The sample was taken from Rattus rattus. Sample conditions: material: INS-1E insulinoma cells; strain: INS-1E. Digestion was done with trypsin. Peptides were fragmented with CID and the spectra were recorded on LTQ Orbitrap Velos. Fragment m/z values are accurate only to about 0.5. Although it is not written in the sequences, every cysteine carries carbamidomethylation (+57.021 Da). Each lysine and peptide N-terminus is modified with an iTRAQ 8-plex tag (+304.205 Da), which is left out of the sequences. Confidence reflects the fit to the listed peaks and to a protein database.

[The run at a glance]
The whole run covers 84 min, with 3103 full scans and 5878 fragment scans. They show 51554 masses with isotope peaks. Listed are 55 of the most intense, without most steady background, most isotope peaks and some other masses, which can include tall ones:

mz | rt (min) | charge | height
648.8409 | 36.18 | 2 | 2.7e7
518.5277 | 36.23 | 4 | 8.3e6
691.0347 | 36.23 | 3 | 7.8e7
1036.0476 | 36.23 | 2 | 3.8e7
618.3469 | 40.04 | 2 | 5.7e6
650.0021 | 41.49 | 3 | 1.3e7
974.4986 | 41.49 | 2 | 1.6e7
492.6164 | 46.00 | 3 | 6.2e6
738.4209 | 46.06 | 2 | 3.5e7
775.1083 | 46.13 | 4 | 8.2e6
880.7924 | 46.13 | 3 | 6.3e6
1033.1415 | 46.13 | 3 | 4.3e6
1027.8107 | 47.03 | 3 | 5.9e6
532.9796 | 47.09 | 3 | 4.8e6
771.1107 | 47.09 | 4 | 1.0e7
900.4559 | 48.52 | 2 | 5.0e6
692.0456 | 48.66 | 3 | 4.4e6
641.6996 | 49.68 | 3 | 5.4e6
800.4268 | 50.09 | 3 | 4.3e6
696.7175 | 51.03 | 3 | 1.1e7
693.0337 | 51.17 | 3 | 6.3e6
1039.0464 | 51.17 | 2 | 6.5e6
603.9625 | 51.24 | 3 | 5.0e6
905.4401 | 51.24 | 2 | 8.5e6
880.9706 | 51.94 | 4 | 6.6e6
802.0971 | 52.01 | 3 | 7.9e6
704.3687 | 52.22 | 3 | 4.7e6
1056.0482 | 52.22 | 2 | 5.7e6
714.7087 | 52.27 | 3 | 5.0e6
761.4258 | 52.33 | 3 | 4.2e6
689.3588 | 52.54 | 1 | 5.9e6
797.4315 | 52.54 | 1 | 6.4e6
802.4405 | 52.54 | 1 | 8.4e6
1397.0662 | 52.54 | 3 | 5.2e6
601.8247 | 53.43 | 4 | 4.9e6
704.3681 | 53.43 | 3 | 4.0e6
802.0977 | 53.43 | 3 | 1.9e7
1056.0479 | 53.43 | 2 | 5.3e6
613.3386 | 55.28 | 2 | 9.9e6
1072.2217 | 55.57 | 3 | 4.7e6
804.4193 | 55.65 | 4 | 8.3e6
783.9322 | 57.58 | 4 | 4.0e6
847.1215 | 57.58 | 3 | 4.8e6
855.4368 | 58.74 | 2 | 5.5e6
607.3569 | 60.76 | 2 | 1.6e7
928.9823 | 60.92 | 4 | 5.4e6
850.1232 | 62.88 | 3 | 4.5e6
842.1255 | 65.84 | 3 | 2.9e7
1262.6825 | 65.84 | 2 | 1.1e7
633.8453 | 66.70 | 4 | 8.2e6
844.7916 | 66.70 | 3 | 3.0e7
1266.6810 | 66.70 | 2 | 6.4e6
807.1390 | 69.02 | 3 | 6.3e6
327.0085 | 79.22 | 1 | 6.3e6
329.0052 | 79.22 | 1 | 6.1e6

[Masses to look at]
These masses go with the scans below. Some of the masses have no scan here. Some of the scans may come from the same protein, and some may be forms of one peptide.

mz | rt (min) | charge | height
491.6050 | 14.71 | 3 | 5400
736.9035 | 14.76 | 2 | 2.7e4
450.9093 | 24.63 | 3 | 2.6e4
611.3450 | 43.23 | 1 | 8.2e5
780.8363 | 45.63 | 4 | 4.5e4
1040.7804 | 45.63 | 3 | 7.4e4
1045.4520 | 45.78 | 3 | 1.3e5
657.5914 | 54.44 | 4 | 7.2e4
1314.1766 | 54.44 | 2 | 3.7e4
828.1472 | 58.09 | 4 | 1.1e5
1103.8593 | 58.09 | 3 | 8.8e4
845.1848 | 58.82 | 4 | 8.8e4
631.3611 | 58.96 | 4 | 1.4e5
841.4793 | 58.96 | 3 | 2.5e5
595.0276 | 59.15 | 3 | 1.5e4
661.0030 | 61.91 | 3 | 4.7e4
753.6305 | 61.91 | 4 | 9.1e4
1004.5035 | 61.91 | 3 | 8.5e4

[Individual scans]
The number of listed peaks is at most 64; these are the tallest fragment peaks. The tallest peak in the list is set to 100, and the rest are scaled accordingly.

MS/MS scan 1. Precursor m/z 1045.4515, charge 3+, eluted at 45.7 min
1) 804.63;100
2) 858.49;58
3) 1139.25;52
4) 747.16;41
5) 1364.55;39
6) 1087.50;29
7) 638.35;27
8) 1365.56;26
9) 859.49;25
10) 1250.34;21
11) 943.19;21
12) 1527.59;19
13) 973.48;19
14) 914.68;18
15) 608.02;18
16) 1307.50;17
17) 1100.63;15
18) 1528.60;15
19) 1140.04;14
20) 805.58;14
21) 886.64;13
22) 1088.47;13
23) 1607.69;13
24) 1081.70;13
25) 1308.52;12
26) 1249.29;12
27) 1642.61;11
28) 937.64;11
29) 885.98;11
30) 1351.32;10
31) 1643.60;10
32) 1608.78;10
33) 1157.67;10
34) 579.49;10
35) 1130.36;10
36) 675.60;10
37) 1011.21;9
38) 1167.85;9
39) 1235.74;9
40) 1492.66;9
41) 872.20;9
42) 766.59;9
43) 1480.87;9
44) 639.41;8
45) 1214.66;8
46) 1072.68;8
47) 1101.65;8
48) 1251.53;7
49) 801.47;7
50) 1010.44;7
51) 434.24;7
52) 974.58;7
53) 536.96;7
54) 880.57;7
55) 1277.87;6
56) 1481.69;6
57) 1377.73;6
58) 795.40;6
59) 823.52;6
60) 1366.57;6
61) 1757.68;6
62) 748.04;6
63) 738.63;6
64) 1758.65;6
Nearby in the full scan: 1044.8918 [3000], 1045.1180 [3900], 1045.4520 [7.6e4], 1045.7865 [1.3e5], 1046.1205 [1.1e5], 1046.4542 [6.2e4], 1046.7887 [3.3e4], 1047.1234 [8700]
Assignment: R(me)GAYGGGYGGYDDYGGYNDGYGFGSDR
Confidence in the match: 85%
Protein: Heterogeneous nuclear ribonucleoprotein H2 (Hnrnph2, Q6AY09, Rattus norvegicus)
Assigned peaks: 434.24 = y4 | 579.49 = b9++ | 608.02 = b10++ | 638.35 = y6 | 639.41 = y6 isotope | 747.16 = b12++ | 766.59 = b4 | 795.40 = b13-H2O++ | 801.47 = y7 | 804.63 = b13++ | 823.52 = b5 | 858.49 = y8 | 859.49 = y8 isotope | 880.57 = b6 | 885.98 = b14++ | 914.68 = b15++ | 937.64 = b7 | 943.19 = b16++ | 973.48 = y9 | 974.58 = y9 isotope | 1081.70 = b18++ | 1087.50 = y10 | 1088.47 = y10 isotope | 1100.63 = b8 | 1101.65 = b8 isotope | 1139.25 = b19++ | 1157.67 = b9 | 1167.85 = b20++ | 1214.66 = b10 | 1249.29 = b21++ | 1277.87 = b22++ | 1307.50 = y12 | 1308.52 = y12 isotope | 1351.32 = b23++ | 1364.55 = y13 | 1365.56 = y13 isotope | 1377.73 = b11 | 1480.87 = b26++ | 1492.66 = b12 | 1527.59 = y14 | 1528.60 = y14 isotope | 1607.69 = b13 | 1608.78 = b13 isotope | 1642.61 = y15 | 1643.60 = y15 isotope | 1757.68 = y16 | 1758.65 = y16 isotope

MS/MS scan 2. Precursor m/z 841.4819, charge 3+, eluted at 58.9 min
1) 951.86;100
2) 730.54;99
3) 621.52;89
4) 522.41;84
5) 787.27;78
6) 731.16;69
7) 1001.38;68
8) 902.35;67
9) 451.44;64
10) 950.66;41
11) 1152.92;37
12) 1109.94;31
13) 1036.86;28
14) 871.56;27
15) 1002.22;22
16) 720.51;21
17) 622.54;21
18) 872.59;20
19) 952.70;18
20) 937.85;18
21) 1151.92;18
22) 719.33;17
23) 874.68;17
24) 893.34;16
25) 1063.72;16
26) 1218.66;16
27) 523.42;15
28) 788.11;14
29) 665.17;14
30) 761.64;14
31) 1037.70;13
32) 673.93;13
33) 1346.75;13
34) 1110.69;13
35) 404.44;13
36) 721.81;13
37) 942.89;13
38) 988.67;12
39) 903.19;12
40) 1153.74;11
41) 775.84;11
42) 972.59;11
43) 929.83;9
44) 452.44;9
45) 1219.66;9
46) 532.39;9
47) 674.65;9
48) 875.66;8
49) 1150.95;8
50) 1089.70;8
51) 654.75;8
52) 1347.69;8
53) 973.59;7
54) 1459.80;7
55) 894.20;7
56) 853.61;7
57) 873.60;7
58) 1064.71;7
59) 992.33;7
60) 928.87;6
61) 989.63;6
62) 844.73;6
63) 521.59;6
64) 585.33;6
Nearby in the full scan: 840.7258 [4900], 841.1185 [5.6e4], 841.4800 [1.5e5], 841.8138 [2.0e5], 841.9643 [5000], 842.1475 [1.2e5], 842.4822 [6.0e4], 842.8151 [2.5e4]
Assignment: VQTQLNTEQLIDDVVAK
Confidence in the match: 99%
Protein: UAP56-interacting factor (Fyttd1, Q7TQ84, Rattus norvegicus)
Assigned peaks: 404.44 = b1 | 451.44 = y1 | 452.44 = y1 isotope | 522.41 = y2 | 523.42 = y2 isotope | 532.39 = b2 | 621.52 = y3 | 622.54 = y3 isotope | 665.17 = b9-H2O++ | 673.93 = b9++ | 720.51 = y4 | 730.54 = b10++ | 761.64 = b4 | 787.27 = b11++ | 844.73 = b12++ | 874.68 = b5 | 875.66 = b5 isotope | 902.35 = b13++ | 950.66 = y6 | 951.86 = b14++ | 988.67 = b6 | 989.63 = b6 isotope | 992.33 = b15-H2O++ | 1001.38 = b15++ | 1036.86 = b16++ | 1063.72 = y7 | 1064.71 = y7 isotope | 1089.70 = b7 | 1218.66 = b8 | 1219.66 = b8 isotope | 1346.75 = b9 | 1347.69 = b9 isotope | 1459.80 = b10

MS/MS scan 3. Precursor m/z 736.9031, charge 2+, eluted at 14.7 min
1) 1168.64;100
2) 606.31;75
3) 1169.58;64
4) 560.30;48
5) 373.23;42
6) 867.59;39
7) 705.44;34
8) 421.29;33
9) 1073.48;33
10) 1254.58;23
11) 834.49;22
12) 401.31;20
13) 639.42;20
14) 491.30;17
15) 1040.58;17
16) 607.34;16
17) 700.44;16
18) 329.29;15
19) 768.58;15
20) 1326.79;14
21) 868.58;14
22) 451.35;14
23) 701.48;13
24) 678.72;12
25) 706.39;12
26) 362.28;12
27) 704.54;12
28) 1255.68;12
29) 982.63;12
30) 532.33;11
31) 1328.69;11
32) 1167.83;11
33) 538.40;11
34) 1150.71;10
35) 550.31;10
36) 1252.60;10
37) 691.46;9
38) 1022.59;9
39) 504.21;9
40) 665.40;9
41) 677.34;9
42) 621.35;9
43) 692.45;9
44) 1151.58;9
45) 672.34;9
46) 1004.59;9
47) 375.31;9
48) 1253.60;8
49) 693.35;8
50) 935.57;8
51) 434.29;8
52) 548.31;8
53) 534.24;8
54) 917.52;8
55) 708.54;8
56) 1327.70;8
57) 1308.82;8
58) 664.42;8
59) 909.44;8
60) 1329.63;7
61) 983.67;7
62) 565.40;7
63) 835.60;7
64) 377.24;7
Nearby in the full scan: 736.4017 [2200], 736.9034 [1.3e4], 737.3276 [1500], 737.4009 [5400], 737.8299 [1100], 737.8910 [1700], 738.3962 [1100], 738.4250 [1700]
Assignment: GEDVETSK
Confidence in the match: 99%
Protein: Endothelial differentiation-related factor 1 (Edf1, P69736, Rattus norvegicus)
Assigned peaks: 362.28 = b1 | 434.29 = y1-NH3 or y5++ | 451.35 = y1 | 491.30 = b2 | 538.40 = y2 | 606.31 = b3 | 607.34 = b3 isotope | 639.42 = y3 | 705.44 = b4 | 706.39 = b4 isotope | 768.58 = y4 | 834.49 = b5 | 835.60 = b5 isotope | 867.59 = y5 | 868.58 = y5 isotope | 917.52 = b6-H2O | 935.57 = b6 | 982.63 = y6 | 983.67 = y6 isotope | 1004.59 = b7-H2O | 1022.59 = b7

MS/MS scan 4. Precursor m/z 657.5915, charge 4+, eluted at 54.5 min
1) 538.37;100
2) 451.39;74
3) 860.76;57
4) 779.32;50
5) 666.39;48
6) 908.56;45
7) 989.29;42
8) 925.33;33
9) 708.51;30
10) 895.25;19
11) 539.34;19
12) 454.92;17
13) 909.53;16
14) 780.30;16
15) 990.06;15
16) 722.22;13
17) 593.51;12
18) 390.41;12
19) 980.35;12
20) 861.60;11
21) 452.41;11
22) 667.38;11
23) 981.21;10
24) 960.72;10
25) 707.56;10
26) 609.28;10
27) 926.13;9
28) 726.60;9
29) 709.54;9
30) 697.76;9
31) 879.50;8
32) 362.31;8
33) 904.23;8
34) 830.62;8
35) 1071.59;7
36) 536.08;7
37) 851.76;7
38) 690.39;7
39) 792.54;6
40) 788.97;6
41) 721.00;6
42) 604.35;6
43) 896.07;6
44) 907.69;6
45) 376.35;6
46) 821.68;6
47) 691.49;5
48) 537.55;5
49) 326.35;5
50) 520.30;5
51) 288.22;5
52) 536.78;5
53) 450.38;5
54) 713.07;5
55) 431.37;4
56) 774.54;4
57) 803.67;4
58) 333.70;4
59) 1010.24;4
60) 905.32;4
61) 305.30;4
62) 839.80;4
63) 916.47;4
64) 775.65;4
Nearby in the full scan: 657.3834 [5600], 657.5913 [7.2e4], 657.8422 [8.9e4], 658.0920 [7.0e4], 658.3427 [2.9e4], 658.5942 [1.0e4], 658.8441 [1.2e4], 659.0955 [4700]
Assignment: GSCGLEYNLDYTELGLSK
Confidence in the match: 99%
Protein: Store-operated calcium entry-associated regulatory factor (Saraf, Q6AYN2, Rattus norvegicus)
Assigned peaks: 326.35 = y3++ | 362.31 = b1 | 390.41 = b5++ | 431.37 = b2-H2O | 451.39 = y1 | 452.41 = y1 isotope | 454.92 = b6++ | 520.30 = y2-H2O | 538.37 = y2 | 539.34 = y2 isotope | 593.51 = b8++ | 609.28 = b3 | 666.39 = b4 | 667.38 = b4 isotope | 707.56 = b10++ | 708.51 = y4 | 709.54 = y4 isotope | 722.22 = y10++ | 779.32 = y11++ or b5 | 788.97 = b11++ | 803.67 = y5-H2O | 821.68 = y5 | 860.76 = y12++ | 908.56 = b6 | 909.53 = b6 isotope | 925.33 = y13++ | 960.72 = b14++ | 989.29 = b15++ | 1010.24 = y15++ | 1071.59 = b7

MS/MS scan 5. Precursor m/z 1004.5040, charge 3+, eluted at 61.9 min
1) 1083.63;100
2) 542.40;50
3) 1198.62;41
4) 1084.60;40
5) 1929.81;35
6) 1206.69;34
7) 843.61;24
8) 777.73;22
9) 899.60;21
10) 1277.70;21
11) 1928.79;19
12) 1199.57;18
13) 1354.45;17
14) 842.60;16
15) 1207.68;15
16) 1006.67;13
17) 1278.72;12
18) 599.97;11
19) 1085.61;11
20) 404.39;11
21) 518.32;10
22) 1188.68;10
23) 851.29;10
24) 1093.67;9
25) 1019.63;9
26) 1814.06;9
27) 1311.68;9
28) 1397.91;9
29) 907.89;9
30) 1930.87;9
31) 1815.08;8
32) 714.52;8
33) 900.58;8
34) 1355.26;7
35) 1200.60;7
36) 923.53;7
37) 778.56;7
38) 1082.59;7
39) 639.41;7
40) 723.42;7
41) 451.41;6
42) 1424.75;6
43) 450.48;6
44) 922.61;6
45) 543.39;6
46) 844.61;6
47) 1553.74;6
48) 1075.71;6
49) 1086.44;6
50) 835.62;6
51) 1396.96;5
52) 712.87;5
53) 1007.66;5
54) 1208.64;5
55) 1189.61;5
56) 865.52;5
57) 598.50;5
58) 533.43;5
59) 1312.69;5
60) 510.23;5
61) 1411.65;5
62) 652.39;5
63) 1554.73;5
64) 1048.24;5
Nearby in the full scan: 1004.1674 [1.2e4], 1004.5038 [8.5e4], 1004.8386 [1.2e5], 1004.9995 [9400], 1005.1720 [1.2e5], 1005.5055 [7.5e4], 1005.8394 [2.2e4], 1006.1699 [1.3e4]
Assignment: VNPVEYSIAM(ox)EFLDPSGPMM(diox)K
Confidence in the match: 75%
Other contenders: VNPVEYSIAM(ox)EFLDPSGPM(diox)MK [15%]
The site of the modification is ambiguous.
Protein: Sphingomyelin phosphodiesterase 4 (Smpd4, A0A8I6B4V4, Rattus norvegicus)
Assigned peaks under the best match: 404.39 = b1 | 450.48 = y5++ | 451.41 = y1 | 518.32 = b2 | 542.40 = y7++ | 598.50 = b3-NH3 | 599.97 = y8++ | 639.41 = b9++ | 712.87 = b10++ | 714.52 = b4 | 777.73 = b11++ | 842.60 = y4 | 843.61 = b5 | 844.61 = b5 isotope | 851.29 = b12++ | 899.60 = y5 | 900.58 = y5 isotope | 907.89 = b13++ | 1006.67 = b6 | 1007.66 = b6 isotope | 1048.24 = b16-H2O++ | 1075.71 = b7-H2O | 1083.63 = y7 | 1084.60 = y7 isotope | 1093.67 = b7 | 1188.68 = b8-H2O | 1189.61 = b8-H2O isotope | 1198.62 = y8 | 1199.57 = y8 isotope | 1206.69 = b8 | 1207.68 = b8 isotope | 1277.70 = b9 | 1278.72 = b9 isotope | 1311.68 = y9 | 1312.69 = y9 isotope | 1424.75 = b10 | 1553.74 = b11 | 1554.73 = b11 isotope | 1814.06 = b13 | 1815.08 = b13 isotope

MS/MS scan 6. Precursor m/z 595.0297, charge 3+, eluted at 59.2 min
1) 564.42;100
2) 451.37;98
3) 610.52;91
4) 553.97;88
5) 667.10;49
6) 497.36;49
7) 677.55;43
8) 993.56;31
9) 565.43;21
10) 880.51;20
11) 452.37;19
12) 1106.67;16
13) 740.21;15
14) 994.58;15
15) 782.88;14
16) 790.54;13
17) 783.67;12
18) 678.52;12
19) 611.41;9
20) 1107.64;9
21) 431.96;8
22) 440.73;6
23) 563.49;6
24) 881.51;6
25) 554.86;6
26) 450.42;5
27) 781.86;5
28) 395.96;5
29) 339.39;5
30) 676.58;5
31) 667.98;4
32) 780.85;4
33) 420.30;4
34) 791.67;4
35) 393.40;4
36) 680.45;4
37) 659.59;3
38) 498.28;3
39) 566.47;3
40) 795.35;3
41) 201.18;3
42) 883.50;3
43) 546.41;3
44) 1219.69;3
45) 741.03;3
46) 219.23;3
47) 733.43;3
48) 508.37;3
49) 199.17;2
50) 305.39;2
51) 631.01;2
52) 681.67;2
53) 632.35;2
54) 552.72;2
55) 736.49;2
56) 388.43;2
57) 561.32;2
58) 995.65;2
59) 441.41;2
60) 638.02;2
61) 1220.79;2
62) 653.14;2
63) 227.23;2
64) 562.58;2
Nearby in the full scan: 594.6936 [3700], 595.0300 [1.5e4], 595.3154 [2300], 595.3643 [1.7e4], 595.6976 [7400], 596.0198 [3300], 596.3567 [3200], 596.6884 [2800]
Assignment: DPDTFLIIIK
Confidence in the match: 99%
Protein: 3-hydroxyisobutyryl-CoA hydrolase, mitochondrial (Hibch, Q5XIE6, Rattus norvegicus)
Assigned peaks: 339.39 = y3++ | 395.96 = y4++ | 420.30 = b1 | 431.96 = b5-H2O++ | 440.73 = b5++ | 451.37 = y1 | 497.36 = b6++ | 546.41 = y2-H2O | 553.97 = b7++ | 564.42 = y2 | 565.43 = y2 isotope | 610.52 = b8++ | 632.35 = b3 | 659.59 = y3-H2O | 667.10 = b9++ | 677.55 = y3 | 678.52 = y3 isotope | 733.43 = b4 | 790.54 = y4 | 791.67 = y4 isotope | 880.51 = b5 | 881.51 = b5 isotope | 993.56 = b6 | 994.58 = b6 isotope | 1106.67 = b7 | 1107.64 = b7 isotope | 1219.69 = b8 | 1220.79 = b8 isotope

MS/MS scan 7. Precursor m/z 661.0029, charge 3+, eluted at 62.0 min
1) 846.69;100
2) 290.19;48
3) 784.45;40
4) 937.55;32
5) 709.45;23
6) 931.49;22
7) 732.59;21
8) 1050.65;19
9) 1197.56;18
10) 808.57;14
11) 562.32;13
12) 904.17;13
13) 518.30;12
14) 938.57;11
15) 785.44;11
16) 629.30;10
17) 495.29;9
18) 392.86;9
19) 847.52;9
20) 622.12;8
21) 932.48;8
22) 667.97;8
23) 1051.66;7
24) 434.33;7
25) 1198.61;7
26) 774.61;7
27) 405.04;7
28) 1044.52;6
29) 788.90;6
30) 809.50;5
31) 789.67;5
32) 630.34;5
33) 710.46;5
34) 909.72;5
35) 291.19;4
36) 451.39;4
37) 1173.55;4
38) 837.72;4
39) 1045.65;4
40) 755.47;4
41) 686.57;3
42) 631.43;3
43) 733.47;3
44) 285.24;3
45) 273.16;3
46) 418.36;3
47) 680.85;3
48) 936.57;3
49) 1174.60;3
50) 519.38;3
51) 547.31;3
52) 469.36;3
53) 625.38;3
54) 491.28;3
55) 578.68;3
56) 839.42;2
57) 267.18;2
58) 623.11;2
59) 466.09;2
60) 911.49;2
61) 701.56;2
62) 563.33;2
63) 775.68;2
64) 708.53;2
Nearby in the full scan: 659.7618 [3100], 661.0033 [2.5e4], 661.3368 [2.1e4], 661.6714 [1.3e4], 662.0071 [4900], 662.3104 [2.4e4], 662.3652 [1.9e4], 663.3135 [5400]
Assignment: EGAFVELFHEIDDR
Confidence in the match: 99%
Protein: P-type phospholipid transporter (Abca1, A0A8I5ZLK5, Rattus norvegicus)
Assigned peaks: 273.16 = y2-NH3 | 290.19 = y2 | 392.86 = y6++ | 434.33 = b1 | 491.28 = b2 | 518.30 = y4 | 519.38 = y4 isotope | 562.32 = b3 | 563.33 = b3 isotope | 629.30 = y5-H2O | 667.97 = b9++ | 709.45 = b4 | 732.59 = b10++ | 774.61 = y13++ | 784.45 = y6 | 785.44 = y6 isotope | 788.90 = b11++ | 808.57 = b5 | 809.50 = b5 isotope | 846.69 = b12++ | 904.17 = b13++ | 931.49 = y7 | 932.48 = y7 isotope | 937.55 = b6 | 938.57 = b6 isotope | 1044.52 = y8 | 1045.65 = y8 isotope | 1050.65 = b7 | 1051.66 = b7 isotope | 1173.55 = y9 | 1174.60 = y9 isotope | 1197.56 = b8 | 1198.61 = b8 isotope

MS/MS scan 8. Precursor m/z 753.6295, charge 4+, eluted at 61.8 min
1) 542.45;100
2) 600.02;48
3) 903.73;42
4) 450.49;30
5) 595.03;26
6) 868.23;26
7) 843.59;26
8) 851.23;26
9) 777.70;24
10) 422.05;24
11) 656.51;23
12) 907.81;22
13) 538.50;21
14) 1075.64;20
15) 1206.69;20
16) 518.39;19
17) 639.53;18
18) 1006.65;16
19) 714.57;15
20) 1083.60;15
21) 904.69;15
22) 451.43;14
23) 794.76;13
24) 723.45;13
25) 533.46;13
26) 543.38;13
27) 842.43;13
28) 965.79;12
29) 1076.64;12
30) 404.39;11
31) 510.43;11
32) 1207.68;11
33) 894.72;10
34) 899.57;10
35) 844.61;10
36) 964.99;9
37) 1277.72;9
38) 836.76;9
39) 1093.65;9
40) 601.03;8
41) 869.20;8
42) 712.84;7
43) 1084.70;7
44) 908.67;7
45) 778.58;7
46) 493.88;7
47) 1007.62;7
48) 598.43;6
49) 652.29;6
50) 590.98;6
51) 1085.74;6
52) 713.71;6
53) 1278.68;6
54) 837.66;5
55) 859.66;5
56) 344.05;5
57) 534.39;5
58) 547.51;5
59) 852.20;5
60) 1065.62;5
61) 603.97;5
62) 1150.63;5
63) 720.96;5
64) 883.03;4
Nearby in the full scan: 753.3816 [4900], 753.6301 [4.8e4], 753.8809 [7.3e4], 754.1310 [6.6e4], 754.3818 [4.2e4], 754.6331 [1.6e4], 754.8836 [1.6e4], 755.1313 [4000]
Assignment: VNPVEYSIAM(ox)EFLDPSGPMM(diox)K
Confidence in the match: 45%
Other contenders: VNPVEYSIAM(ox)EFLDPSGPM(diox)MK [40%]
The site of the modification is ambiguous.
Protein: Sphingomyelin phosphodiesterase 4 (Smpd4, A0A8I6B4V4, Rattus norvegicus)
Assigned peaks under the best match: 404.39 = b1 | 422.05 = y4++ | 450.49 = y5++ | 451.43 = y1 | 493.88 = y6++ | 518.39 = b2 | 542.45 = y7++ | 598.43 = b3-NH3 | 600.02 = y8++ | 656.51 = y9++ | 714.57 = b4 | 720.96 = y10-H2O++ | 777.70 = b11++ | 794.76 = y11++ | 842.43 = y4 | 843.59 = b5 | 844.61 = b5 isotope | 851.23 = b12++ | 868.23 = y12++ | 899.57 = y5 | 903.73 = y13++ | 907.81 = b13++ | 964.99 = b14++ | 1006.65 = b6 | 1007.62 = b6 isotope | 1075.64 = b7-H2O | 1083.60 = y7 | 1084.70 = y7 isotope | 1093.65 = b7 | 1206.69 = b8 | 1207.68 = b8 isotope | 1277.72 = b9 | 1278.68 = b9 isotope

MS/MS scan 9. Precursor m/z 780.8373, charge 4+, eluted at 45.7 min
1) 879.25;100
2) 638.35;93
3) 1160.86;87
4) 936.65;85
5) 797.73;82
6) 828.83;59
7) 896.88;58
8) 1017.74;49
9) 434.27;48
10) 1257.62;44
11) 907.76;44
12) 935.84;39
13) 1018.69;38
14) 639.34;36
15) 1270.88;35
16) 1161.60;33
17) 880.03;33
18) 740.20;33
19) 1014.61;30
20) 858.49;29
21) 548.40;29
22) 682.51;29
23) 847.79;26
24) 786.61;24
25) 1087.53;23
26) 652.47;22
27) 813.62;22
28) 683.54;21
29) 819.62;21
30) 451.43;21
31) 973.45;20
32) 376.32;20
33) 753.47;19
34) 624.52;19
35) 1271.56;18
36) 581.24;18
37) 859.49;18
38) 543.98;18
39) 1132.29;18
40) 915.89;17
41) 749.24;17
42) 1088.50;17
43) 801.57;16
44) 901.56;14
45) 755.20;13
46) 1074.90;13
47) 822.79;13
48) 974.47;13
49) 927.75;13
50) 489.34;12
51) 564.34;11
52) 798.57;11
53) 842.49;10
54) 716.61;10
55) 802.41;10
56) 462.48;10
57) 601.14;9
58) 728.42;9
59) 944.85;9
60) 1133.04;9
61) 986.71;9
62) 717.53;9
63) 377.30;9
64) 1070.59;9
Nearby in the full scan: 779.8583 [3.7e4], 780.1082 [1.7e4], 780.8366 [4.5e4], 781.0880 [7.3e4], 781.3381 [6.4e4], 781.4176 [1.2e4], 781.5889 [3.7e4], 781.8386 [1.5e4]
Relative to scan 1, this peptide measures about 14.01 Da lighter. Shared peaks include that scan's y4, y6, y7, y8, y9 and y10. Moved by the same mass, divided by the ion's charge: scan 1's b10++ to 601.14, b12++ to 740.20, b13++ to 797.73, b15++ to 907.76, b16++ to 935.84.
Assignment: RGAYGGGYGGYDDYGGYNDGYGFGSDR
Confidence in the match: 99%
Protein: Heterogeneous nuclear ribonucleoprotein H2 (Hnrnph2, Q6AY09, Rattus norvegicus)
Assigned peaks: 434.27 = y4 | 462.48 = b7++ | 543.98 = b8++ | 564.34 = y5-NH3 | 581.24 = y5 | 601.14 = b10++ | 638.35 = y6 | 639.34 = y6 isotope | 682.51 = b11++ | 740.20 = b12++ | 797.73 = b13++ | 801.57 = y7 | 802.41 = y7 isotope | 858.49 = y8 | 859.49 = y8 isotope | 879.25 = b14++ or y16++ | 907.76 = b15++ | 935.84 = b16++ | 973.45 = y9 | 974.47 = y9 isotope | 1017.74 = b17++ | 1074.90 = b18++ | 1087.53 = y10 | 1088.50 = y10 isotope | 1132.29 = b19++ | 1160.86 = b20++ | 1270.88 = b22++

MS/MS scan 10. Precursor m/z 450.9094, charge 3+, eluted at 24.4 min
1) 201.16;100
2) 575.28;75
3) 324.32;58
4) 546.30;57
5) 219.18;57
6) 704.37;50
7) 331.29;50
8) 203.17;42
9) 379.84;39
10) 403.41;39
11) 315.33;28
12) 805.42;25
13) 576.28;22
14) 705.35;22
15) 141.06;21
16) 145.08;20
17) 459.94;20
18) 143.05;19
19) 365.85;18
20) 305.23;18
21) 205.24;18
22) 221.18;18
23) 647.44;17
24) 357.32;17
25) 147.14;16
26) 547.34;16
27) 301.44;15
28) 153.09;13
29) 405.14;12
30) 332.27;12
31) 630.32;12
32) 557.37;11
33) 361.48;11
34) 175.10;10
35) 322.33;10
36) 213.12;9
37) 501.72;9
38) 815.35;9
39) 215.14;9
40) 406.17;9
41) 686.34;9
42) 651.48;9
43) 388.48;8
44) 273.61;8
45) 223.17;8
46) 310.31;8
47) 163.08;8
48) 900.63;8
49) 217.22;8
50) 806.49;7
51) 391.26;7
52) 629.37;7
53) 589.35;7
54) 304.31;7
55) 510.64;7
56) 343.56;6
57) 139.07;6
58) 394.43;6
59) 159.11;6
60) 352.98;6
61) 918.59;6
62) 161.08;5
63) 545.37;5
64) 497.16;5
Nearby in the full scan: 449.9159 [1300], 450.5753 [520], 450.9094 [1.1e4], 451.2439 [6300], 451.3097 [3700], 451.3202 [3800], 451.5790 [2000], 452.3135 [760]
Assignment: QLTEEDGVR
Confidence in the match: 99%
Protein: Acetyl-CoA carboxylase 1 (Acaca, P11497, Rattus norvegicus)
Assigned peaks: 175.10 = y1 | 324.32 = b3++ | 331.29 = y3 | 352.98 = y6++ | 379.84 = b4-H2O++ | 403.41 = y7++ | 459.94 = y8++ | 546.30 = b2 | 547.34 = b2 isotope | 575.28 = y5 | 576.28 = y5 isotope | 629.37 = b3-H2O | 647.44 = b3 | 686.34 = y6-H2O | 704.37 = y6 | 705.35 = y6 isotope | 805.42 = y7 | 806.49 = y7 isotope | 918.59 = y8

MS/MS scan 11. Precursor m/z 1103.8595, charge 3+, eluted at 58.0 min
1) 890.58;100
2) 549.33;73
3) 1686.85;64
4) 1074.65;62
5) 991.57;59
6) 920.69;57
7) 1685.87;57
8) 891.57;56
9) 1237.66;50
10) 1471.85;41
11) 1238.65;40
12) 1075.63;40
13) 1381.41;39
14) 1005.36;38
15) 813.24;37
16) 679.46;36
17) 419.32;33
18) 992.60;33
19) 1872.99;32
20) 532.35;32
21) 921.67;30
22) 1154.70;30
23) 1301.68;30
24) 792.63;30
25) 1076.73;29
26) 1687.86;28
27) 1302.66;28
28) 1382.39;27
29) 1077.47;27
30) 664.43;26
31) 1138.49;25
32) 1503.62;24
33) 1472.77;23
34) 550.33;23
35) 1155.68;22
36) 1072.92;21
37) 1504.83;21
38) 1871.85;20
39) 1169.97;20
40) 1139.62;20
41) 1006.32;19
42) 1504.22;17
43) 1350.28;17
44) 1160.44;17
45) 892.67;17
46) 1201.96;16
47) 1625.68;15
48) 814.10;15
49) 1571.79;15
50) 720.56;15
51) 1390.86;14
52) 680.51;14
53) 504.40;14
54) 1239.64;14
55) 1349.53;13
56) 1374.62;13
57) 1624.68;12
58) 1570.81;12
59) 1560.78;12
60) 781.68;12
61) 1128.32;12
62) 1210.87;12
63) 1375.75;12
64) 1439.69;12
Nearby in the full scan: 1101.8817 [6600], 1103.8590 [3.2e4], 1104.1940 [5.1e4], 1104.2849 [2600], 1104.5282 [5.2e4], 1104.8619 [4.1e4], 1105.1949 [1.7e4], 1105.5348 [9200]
Assignment: NIFLQYASTEVDGEHYM(ox)TPEDFVQR
Confidence in the match: 99%
Protein: Electrogenic aspartate/glutamate antiporter SLC25A12, mitochondrial (Slc25a12, F1LX07, Rattus norvegicus)
Assigned peaks: 419.32 = b1 | 504.40 = a2 | 532.35 = b2 | 549.33 = y4 | 550.33 = y4 isotope | 664.43 = y5 | 679.46 = b3 | 680.51 = b3 isotope | 792.63 = b4 | 813.24 = y13++ | 890.58 = y7 | 891.57 = y7 isotope | 920.69 = b5 | 921.67 = b5 isotope | 991.57 = y8 | 992.60 = y8 isotope | 1005.36 = b15++ | 1138.49 = y9 | 1139.62 = y9 isotope | 1154.70 = b7 | 1155.68 = b7 isotope | 1160.44 = b17++ | 1210.87 = b18++ | 1301.68 = y10 | 1302.66 = y10 isotope | 1381.41 = b21++ | 1471.85 = b10 | 1472.77 = b10 isotope | 1504.22 = b23++ | 1570.81 = b11 | 1571.79 = b11 isotope | 1624.68 = y13 | 1625.68 = y13 isotope | 1685.87 = b12 | 1686.85 = b12 isotope

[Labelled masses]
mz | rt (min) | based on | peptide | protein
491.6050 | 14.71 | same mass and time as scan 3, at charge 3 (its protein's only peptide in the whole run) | GEDVETSK | Edf1 (rests on one peptide)
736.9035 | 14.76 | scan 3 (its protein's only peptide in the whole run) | GEDVETSK | Edf1 (rests on one peptide)
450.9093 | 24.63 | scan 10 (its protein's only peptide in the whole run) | QLTEEDGVR | Acaca (rests on one peptide)
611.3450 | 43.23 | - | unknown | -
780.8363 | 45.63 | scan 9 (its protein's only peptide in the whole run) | RGAYGGGYGGYDDYGGYNDGYGFGSDR | Hnrnph2 (rests on one peptide)
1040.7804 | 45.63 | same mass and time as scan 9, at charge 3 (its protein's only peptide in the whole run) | RGAYGGGYGGYDDYGGYNDGYGFGSDR | Hnrnph2 (rests on one peptide)
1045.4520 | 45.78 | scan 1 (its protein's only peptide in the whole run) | R(me)GAYGGGYGGYDDYGGYNDGYGFGSDR | Hnrnph2 (rests on one peptide)
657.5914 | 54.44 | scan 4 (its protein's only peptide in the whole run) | GSCGLEYNLDYTELGLSK | Saraf (rests on one peptide)
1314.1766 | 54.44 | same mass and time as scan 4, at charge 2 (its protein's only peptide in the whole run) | GSCGLEYNLDYTELGLSK | Saraf (rests on one peptide)
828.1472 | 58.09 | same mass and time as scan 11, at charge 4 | NIFLQYASTEVDGEHYM(ox)TPEDFVQR | Slc25a12
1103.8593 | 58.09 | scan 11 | NIFLQYASTEVDGEHYM(ox)TPEDFVQR | Slc25a12
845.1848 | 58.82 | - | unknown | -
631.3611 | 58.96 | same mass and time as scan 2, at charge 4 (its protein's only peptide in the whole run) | VQTQLNTEQLIDDVVAK | Fyttd1 (rests on one peptide)
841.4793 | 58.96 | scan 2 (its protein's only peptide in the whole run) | VQTQLNTEQLIDDVVAK | Fyttd1 (rests on one peptide)
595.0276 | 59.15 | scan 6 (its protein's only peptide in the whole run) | DPDTFLIIIK | Hibch (rests on one peptide)
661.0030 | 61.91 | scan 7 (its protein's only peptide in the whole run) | EGAFVELFHEIDDR | Abca1 (rests on one peptide)
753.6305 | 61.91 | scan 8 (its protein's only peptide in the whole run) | VNPVEYSIAM(ox)EFLDPSGPMM(diox)K (site uncertain) | Smpd4 (rests on one peptide)
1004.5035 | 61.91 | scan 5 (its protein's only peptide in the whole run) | VNPVEYSIAM(ox)EFLDPSGPMM(diox)K (site uncertain) | Smpd4 (rests on one peptide)